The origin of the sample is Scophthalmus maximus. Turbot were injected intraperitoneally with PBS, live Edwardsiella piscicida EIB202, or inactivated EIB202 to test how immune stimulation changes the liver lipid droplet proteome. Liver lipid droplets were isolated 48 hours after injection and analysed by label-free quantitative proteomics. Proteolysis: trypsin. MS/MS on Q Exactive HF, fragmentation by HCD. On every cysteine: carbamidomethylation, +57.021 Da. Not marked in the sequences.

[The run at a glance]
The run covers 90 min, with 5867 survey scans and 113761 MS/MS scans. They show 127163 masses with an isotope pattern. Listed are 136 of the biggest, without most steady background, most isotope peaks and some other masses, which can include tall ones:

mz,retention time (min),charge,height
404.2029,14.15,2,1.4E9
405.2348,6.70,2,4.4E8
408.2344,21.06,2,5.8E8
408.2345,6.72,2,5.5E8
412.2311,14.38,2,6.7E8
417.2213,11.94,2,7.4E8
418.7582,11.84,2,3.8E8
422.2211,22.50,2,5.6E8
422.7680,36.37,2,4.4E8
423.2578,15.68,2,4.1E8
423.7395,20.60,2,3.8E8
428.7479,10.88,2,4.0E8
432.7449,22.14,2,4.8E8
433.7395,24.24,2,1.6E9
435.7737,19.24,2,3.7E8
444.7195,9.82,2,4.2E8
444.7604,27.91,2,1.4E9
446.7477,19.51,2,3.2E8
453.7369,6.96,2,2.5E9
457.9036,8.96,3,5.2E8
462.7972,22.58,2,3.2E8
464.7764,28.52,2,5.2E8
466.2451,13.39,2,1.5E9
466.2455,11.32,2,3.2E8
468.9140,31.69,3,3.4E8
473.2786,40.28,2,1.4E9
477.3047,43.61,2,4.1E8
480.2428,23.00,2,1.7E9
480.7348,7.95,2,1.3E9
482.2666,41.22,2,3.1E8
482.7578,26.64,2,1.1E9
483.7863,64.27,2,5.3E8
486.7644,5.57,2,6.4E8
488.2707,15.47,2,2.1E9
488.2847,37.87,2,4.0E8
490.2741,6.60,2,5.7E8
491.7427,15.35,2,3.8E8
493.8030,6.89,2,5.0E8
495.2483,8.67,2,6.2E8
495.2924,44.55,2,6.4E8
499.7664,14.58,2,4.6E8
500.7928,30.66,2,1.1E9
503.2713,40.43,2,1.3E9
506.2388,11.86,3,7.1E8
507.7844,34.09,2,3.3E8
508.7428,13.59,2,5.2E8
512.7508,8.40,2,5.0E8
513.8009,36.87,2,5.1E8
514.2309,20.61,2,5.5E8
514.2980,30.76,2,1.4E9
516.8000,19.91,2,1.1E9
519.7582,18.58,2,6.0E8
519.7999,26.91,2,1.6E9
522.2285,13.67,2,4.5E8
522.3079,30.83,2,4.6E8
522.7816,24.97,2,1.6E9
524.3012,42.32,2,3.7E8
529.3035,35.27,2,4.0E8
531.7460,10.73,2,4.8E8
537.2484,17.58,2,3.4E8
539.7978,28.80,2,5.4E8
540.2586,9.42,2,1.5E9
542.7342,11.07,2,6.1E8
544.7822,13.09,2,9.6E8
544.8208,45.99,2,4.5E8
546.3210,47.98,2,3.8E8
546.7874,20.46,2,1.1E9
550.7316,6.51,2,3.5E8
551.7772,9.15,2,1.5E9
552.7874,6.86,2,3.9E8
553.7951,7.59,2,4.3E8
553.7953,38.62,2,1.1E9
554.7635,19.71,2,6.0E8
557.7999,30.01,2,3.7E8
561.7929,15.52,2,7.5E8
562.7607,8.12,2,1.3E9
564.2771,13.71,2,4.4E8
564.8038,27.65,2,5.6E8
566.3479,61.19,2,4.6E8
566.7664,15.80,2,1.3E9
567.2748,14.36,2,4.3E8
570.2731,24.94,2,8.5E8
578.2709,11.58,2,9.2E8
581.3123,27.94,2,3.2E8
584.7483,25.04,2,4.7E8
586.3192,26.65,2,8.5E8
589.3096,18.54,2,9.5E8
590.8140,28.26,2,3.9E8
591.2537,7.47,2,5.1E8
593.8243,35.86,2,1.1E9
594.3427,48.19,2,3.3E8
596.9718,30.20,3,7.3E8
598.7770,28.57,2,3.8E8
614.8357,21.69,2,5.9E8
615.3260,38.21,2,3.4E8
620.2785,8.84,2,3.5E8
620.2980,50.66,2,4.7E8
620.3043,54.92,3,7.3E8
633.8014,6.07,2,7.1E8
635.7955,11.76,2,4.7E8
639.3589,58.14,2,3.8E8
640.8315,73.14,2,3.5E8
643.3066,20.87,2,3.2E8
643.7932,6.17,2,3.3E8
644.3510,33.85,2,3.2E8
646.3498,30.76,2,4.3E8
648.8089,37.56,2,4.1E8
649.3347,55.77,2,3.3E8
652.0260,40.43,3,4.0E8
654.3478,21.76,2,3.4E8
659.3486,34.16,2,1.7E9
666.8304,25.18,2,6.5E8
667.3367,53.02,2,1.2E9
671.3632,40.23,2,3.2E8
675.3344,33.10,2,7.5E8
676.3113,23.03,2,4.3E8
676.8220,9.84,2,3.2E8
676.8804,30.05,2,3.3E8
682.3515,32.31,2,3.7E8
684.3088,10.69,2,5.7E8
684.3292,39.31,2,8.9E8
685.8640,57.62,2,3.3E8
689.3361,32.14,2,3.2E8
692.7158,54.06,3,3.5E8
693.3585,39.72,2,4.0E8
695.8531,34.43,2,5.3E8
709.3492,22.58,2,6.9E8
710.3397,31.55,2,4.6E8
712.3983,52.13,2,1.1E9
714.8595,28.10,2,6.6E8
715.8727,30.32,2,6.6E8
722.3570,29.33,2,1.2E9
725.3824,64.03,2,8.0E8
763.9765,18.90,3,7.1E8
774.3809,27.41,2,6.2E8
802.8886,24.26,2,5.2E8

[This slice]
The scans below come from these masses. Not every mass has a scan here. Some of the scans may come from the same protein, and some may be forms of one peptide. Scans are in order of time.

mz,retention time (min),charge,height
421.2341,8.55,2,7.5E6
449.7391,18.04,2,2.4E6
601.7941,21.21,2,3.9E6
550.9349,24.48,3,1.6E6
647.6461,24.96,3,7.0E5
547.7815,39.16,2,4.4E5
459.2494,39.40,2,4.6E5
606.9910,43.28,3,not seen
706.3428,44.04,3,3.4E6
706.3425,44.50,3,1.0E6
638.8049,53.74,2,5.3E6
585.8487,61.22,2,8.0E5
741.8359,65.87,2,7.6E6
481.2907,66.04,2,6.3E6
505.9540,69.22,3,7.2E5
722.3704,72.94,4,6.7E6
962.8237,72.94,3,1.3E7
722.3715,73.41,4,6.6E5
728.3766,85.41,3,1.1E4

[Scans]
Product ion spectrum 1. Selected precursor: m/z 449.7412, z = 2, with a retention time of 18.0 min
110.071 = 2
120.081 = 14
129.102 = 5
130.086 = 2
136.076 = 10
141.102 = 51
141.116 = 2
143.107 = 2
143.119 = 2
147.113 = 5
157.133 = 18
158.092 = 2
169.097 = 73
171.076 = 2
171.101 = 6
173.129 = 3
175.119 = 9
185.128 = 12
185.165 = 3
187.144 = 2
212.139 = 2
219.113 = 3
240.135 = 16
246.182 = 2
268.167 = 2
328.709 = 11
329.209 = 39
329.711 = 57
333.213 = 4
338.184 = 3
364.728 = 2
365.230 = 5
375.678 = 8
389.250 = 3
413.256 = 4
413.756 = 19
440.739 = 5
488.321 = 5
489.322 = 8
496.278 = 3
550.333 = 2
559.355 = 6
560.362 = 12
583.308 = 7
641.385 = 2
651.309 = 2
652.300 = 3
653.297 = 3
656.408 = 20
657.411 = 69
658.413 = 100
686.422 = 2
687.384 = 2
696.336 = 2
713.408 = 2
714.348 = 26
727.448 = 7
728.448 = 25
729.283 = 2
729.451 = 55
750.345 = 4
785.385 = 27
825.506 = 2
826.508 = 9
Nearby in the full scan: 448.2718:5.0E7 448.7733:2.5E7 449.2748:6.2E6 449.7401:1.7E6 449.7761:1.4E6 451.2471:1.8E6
Annotated peaks:
147.113,y1
246.182,y2
333.213,y3
496.278,y4
583.308,y5
714.348,y6
785.385,y7
185.128,b2
653.297,b6
129.102,y1-H2O
130.086,y1-NH3
696.336,y6-H2O
157.133,a2
136.076,Y immonium
First choice: IAMSYSVK
P(correct): 99%
Further peaks fit a co-eluting peptide: APAPAVTLR (2+, m/z 448.27): b2 169.097, y1 175.119, b3 240.135, y3 389.250, y4 488.321, y5 559.355, y6 656.408, y7 727.448

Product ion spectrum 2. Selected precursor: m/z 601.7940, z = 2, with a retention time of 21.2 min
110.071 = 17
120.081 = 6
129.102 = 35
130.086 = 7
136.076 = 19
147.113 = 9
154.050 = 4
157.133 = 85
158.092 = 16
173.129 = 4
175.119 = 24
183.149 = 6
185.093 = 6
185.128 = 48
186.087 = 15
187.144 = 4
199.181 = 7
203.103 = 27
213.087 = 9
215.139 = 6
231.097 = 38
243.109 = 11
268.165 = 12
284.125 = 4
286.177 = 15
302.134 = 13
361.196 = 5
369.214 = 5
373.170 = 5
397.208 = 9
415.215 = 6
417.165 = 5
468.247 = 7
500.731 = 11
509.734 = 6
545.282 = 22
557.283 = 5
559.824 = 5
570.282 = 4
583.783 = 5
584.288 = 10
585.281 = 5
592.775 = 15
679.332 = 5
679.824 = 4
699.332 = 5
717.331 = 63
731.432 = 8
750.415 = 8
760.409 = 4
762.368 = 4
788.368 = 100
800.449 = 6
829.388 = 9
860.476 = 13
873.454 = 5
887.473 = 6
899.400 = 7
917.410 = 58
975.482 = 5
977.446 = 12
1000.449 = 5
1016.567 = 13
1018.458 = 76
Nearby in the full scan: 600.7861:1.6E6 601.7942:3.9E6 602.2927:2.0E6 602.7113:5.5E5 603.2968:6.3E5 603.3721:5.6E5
Annotated peaks:
175.119,y1
361.196,y2
545.282,y4
717.331,y6
788.368,y7
917.410,y8
1018.458,y9
509.734,y9²⁺
185.128,b2
286.177,b3
415.215,b4
158.092,y1-NH3
584.288,y5-H2O
585.281,y5-NH3
899.400,y8-H2O
1000.449,y9-H2O
500.731,y9-H2O²⁺
268.165,b3-H2O
397.208,b4-H2O
468.247,b5-H2O
157.133,a2
185.093,int. PS
187.144,int. LT-CO
203.103,int. TE-CO
213.087,int. TE-H2O
215.139,int. LT
231.097,int. TE
284.125,int. TEA-H2O
302.134,int. TEA
First choice: ALTEADGPSWR
P(correct): 99%

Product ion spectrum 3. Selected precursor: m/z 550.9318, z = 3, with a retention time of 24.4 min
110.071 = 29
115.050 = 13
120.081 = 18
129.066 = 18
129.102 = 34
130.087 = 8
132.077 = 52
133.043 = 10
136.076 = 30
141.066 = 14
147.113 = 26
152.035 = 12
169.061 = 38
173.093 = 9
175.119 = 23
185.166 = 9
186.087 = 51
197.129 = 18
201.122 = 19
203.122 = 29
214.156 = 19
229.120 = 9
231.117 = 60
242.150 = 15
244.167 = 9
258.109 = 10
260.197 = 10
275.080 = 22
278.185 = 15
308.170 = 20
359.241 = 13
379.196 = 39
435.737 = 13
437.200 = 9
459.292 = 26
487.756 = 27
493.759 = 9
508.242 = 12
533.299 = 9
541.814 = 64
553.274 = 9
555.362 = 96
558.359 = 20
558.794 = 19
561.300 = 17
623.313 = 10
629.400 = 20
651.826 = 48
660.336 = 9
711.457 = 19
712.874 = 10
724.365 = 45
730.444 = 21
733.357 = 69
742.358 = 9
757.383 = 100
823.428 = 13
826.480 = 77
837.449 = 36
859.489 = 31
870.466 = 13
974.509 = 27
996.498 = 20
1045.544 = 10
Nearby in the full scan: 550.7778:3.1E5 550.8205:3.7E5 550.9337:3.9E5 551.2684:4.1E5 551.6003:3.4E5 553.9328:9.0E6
Annotated peaks:
175.119,y1
359.241,y3
561.300,y5
724.365,y6
837.449,y7
974.509,y8
487.756,y8²⁺
1045.544,y9
558.794,y10²⁺
623.313,y11²⁺
651.826,y12²⁺
733.357,y13²⁺
186.087,b2
169.061,b2-NH3
258.109,int. GEA
110.071,H immonium
136.076,Y immonium
First choice: GQYGEAAHLYSDAIR
P(correct): 99%

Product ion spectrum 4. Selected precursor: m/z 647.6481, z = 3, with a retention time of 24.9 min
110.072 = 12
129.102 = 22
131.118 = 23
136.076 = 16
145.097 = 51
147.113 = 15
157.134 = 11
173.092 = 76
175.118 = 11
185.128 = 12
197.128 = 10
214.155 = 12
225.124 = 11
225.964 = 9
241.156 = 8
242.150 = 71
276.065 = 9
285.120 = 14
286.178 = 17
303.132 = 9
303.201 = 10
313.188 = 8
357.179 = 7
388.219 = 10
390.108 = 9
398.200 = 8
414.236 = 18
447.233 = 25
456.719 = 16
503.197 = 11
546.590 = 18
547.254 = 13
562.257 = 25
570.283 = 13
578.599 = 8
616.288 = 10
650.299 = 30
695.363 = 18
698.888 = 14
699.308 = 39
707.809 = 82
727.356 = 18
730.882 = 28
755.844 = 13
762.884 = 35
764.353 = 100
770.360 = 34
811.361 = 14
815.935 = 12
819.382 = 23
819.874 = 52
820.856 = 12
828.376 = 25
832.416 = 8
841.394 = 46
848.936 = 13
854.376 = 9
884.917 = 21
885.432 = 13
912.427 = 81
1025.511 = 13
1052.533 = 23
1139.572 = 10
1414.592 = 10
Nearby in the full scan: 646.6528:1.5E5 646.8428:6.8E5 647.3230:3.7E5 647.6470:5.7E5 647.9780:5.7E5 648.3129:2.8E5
Annotated peaks:
175.118,y1
447.233,y4
562.257,y5
699.308,y6
770.360,y7
841.394,y8
912.427,y9
456.719,y9²⁺
1025.511,y10
1139.572,y11
570.283,y11²⁺
650.299,y12²⁺
1414.592,y13
707.809,y13²⁺
764.353,y14²⁺
828.376,y15²⁺
884.917,y16²⁺
173.092,b2
286.178,b3
414.236,b4
755.844,y14-NH3²⁺
819.382,y15-H2O²⁺
819.874,y15-NH3²⁺
145.097,a2
157.134,int. AL-CO
185.128,int. AL
214.155,int. LQ-CO
242.150,int. LQ
276.065,int. DC
313.188,int. ALQ
357.179,int. QID
390.108,int. DCN
110.072,H immonium
First choice: TALQIDCNIAAAHDGTNR
P(correct): 99%

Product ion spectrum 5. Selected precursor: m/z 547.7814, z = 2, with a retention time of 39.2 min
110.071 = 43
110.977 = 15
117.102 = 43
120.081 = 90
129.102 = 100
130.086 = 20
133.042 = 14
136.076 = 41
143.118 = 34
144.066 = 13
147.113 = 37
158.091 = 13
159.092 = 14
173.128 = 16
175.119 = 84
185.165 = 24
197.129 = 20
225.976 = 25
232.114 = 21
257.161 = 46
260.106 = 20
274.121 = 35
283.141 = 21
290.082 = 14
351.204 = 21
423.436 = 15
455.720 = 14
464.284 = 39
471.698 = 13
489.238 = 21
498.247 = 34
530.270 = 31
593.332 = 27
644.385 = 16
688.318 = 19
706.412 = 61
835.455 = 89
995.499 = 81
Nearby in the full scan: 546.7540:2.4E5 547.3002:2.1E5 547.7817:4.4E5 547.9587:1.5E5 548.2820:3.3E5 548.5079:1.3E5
Annotated peaks:
147.113,y1
351.204,y3
464.284,y4
593.332,y5
706.412,y6
835.455,y7
498.247,y8²⁺
260.106,b2
129.102,y1-H2O
130.086,y1-NH3
489.238,y8-H2O²⁺
232.114,a2
290.082,int. CE
120.081,F immonium
133.042,C(cam) immonium
First choice: VCEIELGFK
P(correct): 99%

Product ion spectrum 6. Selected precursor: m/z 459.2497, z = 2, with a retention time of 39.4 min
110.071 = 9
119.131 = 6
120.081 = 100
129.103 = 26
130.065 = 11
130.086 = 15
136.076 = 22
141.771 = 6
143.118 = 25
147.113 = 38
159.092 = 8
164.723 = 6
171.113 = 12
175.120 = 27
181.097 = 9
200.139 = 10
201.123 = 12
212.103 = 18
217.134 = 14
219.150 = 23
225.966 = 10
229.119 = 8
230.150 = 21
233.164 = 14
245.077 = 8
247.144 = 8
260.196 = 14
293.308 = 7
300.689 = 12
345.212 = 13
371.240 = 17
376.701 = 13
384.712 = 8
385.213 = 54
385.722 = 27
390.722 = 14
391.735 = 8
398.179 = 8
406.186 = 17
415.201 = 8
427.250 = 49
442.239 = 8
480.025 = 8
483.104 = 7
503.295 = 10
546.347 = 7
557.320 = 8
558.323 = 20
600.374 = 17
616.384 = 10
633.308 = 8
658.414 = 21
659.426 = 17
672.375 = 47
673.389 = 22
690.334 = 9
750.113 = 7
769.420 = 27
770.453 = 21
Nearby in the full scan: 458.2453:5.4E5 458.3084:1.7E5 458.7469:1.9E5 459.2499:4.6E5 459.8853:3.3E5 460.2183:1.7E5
Annotated peaks:
147.113,y1
260.196,y2
503.295,y4
616.384,y5
770.453,y7
415.201,b4
129.103,y1-H2O
130.086,y1-NH3
181.097,b2-CH4SO
427.250,precursor-CH4SO²⁺
159.092,W immonium
First choice: M[Oxidation]PGLGWLK
P(correct): 90%

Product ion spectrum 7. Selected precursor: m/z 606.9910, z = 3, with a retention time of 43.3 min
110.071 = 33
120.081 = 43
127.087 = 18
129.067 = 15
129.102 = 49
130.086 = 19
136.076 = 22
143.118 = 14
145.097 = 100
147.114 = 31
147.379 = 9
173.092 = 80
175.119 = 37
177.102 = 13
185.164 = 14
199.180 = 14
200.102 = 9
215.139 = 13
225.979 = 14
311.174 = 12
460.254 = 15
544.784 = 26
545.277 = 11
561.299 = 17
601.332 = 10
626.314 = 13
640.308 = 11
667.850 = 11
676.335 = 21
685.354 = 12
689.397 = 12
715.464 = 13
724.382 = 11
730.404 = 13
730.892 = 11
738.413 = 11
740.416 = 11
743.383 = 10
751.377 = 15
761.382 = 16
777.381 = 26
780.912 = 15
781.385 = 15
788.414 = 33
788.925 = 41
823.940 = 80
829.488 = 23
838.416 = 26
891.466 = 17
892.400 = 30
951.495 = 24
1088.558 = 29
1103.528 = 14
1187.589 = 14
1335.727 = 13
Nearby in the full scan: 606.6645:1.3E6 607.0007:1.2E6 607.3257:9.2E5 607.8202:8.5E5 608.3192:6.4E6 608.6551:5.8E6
Annotated peaks:
147.114,y1
751.377,y7
838.416,y8
951.495,y9
1088.558,y10
544.784,y10²⁺
667.850,y12²⁺
724.382,y13²⁺
788.414,y15²⁺
823.940,y16²⁺
173.092,b2
129.102,y1-H2O
130.086,y1-NH3
145.097,a2
129.067,int. AG
200.102,int. AAG
215.139,int. TI
110.071,H immonium
120.081,F immonium
First choice: TAAGALFVHLSSESSTIK
P(correct): 99%

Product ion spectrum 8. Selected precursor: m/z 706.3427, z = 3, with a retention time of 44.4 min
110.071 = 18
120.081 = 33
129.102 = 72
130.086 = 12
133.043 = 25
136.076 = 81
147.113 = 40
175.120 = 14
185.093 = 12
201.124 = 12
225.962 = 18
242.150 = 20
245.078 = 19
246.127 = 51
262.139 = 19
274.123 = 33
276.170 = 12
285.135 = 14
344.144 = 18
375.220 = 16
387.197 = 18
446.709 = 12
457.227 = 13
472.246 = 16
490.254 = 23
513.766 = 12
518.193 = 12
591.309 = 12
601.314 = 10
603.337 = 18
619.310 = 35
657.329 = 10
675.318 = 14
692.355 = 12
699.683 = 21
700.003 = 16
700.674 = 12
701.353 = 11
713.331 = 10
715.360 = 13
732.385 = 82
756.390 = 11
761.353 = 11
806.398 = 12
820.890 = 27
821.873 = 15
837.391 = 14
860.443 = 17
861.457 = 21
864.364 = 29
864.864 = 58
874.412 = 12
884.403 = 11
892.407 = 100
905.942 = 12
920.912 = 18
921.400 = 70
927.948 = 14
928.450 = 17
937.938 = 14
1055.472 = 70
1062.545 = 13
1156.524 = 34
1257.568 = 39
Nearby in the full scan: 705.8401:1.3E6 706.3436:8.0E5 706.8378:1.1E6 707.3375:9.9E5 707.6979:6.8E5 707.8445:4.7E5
Annotated peaks:
147.113,y1
262.139,y2
375.220,y3
490.254,y4
603.337,y5
892.407,y7
446.709,y7²⁺
1055.472,y8
1156.524,y9
1257.568,y10
276.170,b2
619.310,b5
732.385,b6
860.443,b7
1062.545,b9
928.450,b15²⁺
129.102,y1-H2O
130.086,y1-NH3
472.246,y4-H2O
874.412,y7-H2O
715.360,b6-NH3
700.674,precursor-NH3³⁺
242.150,int. LQ
245.078,int. DE
344.144,int. DEV
457.227,int. DEVL
518.193,int. CEID
120.081,F immonium
133.043,C(cam) immonium
136.076,Y immonium
First choice: FKDEVLQTTYCEIDLDK
P(correct): 99%

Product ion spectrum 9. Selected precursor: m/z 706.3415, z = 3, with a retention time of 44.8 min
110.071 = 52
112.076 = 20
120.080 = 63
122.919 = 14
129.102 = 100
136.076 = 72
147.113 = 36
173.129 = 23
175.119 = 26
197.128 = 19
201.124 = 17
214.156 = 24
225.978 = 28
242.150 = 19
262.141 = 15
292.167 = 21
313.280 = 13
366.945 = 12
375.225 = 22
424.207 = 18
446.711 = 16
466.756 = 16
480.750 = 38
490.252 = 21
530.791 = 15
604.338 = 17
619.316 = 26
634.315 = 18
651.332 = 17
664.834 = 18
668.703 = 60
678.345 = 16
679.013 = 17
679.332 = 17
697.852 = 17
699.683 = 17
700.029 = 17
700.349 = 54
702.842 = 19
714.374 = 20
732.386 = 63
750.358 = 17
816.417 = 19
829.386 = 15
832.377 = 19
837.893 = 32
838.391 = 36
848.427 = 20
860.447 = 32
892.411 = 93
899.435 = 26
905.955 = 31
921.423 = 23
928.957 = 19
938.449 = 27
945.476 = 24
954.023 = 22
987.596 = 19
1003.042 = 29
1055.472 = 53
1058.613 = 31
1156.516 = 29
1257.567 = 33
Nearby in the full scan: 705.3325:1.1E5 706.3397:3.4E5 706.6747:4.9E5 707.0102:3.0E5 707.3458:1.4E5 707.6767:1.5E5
Same precursor as scan 8 and at about the same time. Shared peaks include that scan's y2, y3, y4, y7, y7²⁺, y8, y9 and y10.
Annotated peaks:
147.113,y1
262.141,y2
375.225,y3
490.252,y4
892.411,y7
446.711,y7²⁺
1055.472,y8
1156.516,y9
1257.567,y10
921.423,y15²⁺
619.316,b5
732.386,b6
860.447,b7
129.102,y1-H2O
120.080,F immonium
136.076,Y immonium
First choice: FKDEVLQTTYCEIDLDK
P(correct): 99%

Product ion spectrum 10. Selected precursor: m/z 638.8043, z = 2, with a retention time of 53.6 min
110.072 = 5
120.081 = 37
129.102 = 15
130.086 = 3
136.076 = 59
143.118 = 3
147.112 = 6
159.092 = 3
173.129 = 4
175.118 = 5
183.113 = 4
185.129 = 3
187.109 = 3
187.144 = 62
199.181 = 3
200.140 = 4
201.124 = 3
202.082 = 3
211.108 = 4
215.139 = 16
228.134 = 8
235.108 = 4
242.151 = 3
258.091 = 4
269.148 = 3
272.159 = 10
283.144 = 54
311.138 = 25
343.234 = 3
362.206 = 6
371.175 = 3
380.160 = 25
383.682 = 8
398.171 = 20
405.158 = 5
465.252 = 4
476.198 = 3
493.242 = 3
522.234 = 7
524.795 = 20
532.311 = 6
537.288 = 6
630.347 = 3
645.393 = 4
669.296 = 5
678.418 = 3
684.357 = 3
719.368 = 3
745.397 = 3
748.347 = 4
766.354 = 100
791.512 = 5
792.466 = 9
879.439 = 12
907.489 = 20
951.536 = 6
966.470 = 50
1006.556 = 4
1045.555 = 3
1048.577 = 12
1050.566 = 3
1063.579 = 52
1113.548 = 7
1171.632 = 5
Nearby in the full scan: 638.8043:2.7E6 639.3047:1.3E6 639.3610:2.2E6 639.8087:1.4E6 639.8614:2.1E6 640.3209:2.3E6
Annotated peaks:
147.112,y1
362.206,y4
522.234,y5
669.296,y6
766.354,y7
383.682,y7²⁺
879.439,y8
966.470,y9
1113.548,y10
311.138,b2
398.171,b3
129.102,y1-H2O
130.086,y1-NH3
748.347,y7-H2O
380.160,b3-H2O
493.242,b4-H2O
283.144,a2
173.129,int. SL-CO
183.113,int. SL-H2O
201.124,int. SL
235.108,int. FS
405.158,int. PFC
476.198,int. PFCA
120.081,F immonium
136.076,Y immonium
First choice: YFSLPFCAGSK
P(correct): 99%
Further peaks fit a co-eluting peptide: TIGVDFINVATK (2+, m/z 639.36): b2 215.139, b3 272.159, y5 532.311, y6 645.393, y7 792.466, y8 907.489, y9 1006.556, y10 1063.579

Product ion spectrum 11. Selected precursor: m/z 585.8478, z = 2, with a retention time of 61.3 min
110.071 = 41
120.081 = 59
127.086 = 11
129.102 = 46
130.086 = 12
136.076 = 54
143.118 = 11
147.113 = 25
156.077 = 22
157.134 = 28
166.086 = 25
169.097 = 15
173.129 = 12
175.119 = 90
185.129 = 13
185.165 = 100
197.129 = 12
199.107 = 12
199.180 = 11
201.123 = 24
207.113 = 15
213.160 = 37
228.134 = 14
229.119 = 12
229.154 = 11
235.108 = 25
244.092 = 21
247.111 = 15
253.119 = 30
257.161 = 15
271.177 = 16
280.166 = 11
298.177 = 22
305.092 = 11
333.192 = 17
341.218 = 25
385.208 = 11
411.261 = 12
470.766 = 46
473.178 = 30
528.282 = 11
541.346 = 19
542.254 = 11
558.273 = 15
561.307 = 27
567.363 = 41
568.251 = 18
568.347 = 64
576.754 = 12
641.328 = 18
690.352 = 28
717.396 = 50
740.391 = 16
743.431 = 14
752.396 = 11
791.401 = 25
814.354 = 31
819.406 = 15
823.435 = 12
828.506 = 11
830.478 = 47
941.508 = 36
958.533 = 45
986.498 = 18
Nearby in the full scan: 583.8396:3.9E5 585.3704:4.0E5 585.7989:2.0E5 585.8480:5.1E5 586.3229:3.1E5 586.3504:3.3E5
Annotated peaks:
147.113,y1
333.192,y2
561.307,y4
717.396,y6
830.478,y7
958.533,y8
213.160,b2
341.218,b3
129.102,y1-H2O
130.086,y1-NH3
941.508,y8-NH3
470.766,y8-H2O²⁺
185.165,a2
385.208,int. LGVD
First choice: LVQLGVDLWK
P(correct): 99%

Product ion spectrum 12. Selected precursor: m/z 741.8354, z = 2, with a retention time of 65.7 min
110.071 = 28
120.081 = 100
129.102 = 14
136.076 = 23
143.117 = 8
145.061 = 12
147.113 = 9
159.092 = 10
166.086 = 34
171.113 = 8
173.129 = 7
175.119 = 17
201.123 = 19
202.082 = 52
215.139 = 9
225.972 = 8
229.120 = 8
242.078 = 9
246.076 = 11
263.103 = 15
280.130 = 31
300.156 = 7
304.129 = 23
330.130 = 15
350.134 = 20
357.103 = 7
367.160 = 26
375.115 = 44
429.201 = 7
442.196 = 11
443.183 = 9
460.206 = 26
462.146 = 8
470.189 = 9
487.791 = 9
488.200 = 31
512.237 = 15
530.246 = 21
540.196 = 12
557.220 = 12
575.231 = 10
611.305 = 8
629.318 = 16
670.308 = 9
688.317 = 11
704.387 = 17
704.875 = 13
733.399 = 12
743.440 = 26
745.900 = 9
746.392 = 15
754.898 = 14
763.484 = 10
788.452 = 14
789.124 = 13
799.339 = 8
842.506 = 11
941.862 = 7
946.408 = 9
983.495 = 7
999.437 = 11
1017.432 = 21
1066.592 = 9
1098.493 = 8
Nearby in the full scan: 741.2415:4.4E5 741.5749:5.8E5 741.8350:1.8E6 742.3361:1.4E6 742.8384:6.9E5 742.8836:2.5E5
Annotated peaks: none made
First choice: unassigned

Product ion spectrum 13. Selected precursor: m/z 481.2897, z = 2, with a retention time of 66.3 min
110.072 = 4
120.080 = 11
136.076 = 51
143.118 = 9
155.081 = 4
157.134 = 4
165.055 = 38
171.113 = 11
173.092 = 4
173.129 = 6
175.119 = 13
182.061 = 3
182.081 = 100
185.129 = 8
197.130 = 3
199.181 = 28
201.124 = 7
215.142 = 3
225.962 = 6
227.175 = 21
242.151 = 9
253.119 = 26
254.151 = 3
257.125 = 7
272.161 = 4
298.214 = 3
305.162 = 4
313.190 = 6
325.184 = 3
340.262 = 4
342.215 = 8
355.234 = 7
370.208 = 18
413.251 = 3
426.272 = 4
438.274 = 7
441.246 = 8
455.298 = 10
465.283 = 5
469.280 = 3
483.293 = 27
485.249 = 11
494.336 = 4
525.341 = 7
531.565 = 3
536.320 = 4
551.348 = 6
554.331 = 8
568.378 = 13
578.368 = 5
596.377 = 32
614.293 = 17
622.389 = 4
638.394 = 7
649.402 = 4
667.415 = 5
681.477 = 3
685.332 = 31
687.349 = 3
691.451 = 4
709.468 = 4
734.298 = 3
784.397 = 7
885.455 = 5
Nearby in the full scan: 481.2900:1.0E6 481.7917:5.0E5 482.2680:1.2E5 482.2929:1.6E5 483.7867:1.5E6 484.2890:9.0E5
Annotated peaks: none made
First choice: unknown

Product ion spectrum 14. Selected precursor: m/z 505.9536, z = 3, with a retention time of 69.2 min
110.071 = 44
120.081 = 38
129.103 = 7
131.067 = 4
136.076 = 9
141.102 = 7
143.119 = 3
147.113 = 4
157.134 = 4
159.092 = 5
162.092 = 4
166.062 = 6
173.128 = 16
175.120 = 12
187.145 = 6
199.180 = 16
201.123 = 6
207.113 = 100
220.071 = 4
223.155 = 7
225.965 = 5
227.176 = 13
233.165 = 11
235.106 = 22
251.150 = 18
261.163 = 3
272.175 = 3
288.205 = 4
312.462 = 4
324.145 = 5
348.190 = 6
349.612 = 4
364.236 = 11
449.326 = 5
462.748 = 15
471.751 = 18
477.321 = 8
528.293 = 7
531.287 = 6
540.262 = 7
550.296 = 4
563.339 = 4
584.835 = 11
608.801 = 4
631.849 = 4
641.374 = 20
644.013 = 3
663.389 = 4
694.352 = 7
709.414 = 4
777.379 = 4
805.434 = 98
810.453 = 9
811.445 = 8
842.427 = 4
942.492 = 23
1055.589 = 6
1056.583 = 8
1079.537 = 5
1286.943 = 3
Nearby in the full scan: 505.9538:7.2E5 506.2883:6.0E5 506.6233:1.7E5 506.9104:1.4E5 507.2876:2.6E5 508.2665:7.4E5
Annotated peaks:
175.120,y1
288.205,y2
805.434,y6
942.492,y7
471.751,y7²⁺
1055.589,y8
528.293,y8²⁺
584.835,y9²⁺
641.374,y10²⁺
235.106,b2
348.190,b3
462.748,y7-H2O²⁺
207.113,a2
199.180,int. II-CO
223.155,int. LH-CO
227.176,int. II
251.150,int. LH
364.236,int. ILH
477.321,int. IILH
110.071,H immonium
120.081,F immonium
159.092,W immonium
1056.583,y8 isotope
First choice: SFIILHPSWFIR
P(correct): 99%

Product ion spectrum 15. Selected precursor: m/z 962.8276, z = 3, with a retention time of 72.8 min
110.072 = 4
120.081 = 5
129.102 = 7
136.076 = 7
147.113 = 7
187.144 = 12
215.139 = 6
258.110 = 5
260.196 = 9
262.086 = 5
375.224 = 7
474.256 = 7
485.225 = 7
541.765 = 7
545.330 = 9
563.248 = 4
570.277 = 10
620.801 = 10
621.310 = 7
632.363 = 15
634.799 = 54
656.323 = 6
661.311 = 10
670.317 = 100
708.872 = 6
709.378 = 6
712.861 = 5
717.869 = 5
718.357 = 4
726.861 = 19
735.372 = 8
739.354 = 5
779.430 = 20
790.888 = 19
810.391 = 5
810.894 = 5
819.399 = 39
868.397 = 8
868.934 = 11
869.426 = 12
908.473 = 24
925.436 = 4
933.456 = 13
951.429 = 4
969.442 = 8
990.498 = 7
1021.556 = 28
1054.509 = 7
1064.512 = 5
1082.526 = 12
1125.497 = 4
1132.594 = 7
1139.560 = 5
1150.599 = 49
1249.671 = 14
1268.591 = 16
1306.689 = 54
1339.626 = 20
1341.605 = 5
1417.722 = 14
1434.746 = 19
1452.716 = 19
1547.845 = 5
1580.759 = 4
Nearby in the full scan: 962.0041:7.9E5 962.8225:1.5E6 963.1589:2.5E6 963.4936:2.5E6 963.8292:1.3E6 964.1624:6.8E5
Annotated peaks:
147.113,y1
260.196,y2
375.224,y3
545.330,y5
632.363,y6
779.430,y7
908.473,y8
1021.556,y9
1150.599,y10
1249.671,y11
1306.689,y12
1434.746,y13
1547.845,y14
215.139,b2
739.354,b6
868.397,b7
969.442,b8
485.225,b8²⁺
1082.526,b9
541.765,b9²⁺
570.277,b10²⁺
1268.591,b11
634.799,b11²⁺
1339.626,b12
670.317,b12²⁺
1452.716,b13
726.861,b13²⁺
1580.759,b14
790.888,b14²⁺
819.399,b15²⁺
868.934,b16²⁺
933.456,b17²⁺
129.102,y1-H2O
1132.594,y10-H2O
1417.722,y13-NH3
708.872,y13-H2O²⁺
951.429,b8-H2O
1064.512,b9-H2O
661.311,b12-H2O²⁺
810.391,b15-H2O²⁺
810.894,b15-NH3²⁺
187.144,a2
258.110,int. GEA
110.072,H immonium
120.081,F immonium
136.076,Y immonium
709.378,y13-H2O²⁺ isotope
First choice: TISHYHETLGEALQGVELEFSGLDIK
P(correct): 99%

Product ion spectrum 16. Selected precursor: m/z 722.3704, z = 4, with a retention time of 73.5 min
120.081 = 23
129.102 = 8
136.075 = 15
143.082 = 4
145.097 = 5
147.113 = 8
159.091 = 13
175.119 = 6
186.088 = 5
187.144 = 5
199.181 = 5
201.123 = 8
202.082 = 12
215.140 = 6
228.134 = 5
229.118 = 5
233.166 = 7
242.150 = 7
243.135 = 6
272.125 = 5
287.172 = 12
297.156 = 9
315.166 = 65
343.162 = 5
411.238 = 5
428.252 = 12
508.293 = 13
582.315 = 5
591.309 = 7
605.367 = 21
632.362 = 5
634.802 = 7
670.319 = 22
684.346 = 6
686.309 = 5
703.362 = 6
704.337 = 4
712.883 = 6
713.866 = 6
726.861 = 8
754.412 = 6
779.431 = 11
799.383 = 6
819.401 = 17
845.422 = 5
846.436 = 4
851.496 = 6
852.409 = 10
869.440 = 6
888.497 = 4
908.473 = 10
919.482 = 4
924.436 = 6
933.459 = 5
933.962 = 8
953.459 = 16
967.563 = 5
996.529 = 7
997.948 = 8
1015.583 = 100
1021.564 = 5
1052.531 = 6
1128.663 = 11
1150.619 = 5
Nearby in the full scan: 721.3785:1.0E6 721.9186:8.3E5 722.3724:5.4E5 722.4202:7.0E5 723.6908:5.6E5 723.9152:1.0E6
The same neutral mass as scan 15, in a different charge state. The peaks in common include scan 15's b13²⁺, b15²⁺, b17²⁺, y1, y6, y7, y8 and y9.
Annotated peaks:
147.113,y1
632.362,y6
779.431,y7
908.473,y8
1021.564,y9
215.140,b2
634.802,b11²⁺
670.319,b12²⁺
726.861,b13²⁺
819.401,b15²⁺
933.459,b17²⁺
129.102,y1-H2O
187.144,a2
120.081,F immonium
136.075,Y immonium
933.962,b17²⁺ isotope
First choice: TISHYHETLGEALQGVELEFSGLDIK
P(correct): 90%
Further peaks fit a co-eluting peptide: NSLLPEAIPIFTK (2+, m/z 721.92): b2 202.082, b3 315.166, b4 428.252, y5 605.367, y9 1015.583, y10 1128.663

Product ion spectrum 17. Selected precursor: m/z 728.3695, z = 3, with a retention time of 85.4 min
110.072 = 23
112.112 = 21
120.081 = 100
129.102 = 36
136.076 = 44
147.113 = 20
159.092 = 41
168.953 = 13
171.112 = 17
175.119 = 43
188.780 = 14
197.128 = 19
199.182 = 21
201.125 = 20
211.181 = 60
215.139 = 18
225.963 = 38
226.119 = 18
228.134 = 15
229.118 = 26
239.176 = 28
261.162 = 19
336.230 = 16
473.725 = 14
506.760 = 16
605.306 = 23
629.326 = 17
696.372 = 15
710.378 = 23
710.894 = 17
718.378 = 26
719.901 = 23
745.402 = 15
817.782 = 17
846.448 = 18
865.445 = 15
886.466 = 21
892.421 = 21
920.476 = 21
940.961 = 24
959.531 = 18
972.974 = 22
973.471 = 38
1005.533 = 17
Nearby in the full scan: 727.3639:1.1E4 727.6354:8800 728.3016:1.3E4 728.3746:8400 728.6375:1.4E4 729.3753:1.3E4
Annotated peaks: none made
First choice: no confident match

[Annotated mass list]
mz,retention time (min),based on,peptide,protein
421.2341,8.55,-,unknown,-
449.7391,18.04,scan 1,IAMSYSVK,Transmembrane 9 superfamily member (A0A2U9CCQ5)
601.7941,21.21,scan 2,ALTEADGPSWR,tgm8
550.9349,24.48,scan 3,GQYGEAAHLYSDAIR,tgm8
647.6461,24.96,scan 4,TALQIDCNIAAAHDGTNR,tgm8
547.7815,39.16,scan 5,VCEIELGFK,mterf3
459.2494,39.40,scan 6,M[Oxidation]PGLGWLK,Protein prune homolog 2 (A0A6A4SGI9)
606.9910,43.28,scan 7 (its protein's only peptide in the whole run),TAAGALFVHLSSESSTIK,ATPAF2 (rests on one peptide)
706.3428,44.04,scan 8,FKDEVLQTTYCEIDLDK,Transmembrane 9 superfamily member (A0A2U9CCQ5)
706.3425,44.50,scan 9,FKDEVLQTTYCEIDLDK,Transmembrane 9 superfamily member (A0A2U9CCQ5)
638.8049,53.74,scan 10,YFSLPFCAGSK,Transmembrane 9 superfamily member (A0A2U9CCQ5)
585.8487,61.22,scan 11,LVQLGVDLWK,mterf3
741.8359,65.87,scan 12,unknown,-
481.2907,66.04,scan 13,unknown,-
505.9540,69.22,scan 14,SFIILHPSWFIR,Protein prune homolog 2 (A0A6A4SGI9)
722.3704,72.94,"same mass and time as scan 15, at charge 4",TISHYHETLGEALQGVELEFSGLDIK,Transmembrane 9 superfamily member (A0A2U9CCQ5)
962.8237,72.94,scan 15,TISHYHETLGEALQGVELEFSGLDIK,Transmembrane 9 superfamily member (A0A2U9CCQ5)
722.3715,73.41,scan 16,TISHYHETLGEALQGVELEFSGLDIK,Transmembrane 9 superfamily member (A0A2U9CCQ5)
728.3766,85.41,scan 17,unknown,-

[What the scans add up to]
- Scans 1, 8, 9, 10, 15 and 16: 4 peptides of Transmembrane 9 superfamily member (SMAX5B_008724, A0A2U9CCQ5). These scans cover residues 70-80, 82-124 and 199-206 of its 599 residues.
- Scans 2, 3 and 4: 3 peptides of Protein-glutamine gamma-glutamyltransferase 2 (tgm8, A0A8D3BYC9). These scans cover residues 702-716, 789-806 and 810-820 of its 988 residues.
- Scans 5 and 11: 2 peptides of Transcription termination factor 3, mitochondrial (mterf3, A0A8D3A759). These scans cover residues 179-188 and 320-328 of its 437 residues.
- Scans 6 and 14: 2 peptides of Protein prune homolog 2 (F2P81_016174, A0A6A4SGI9). These scans cover residues 207-214 and 230-241 of its 369 residues.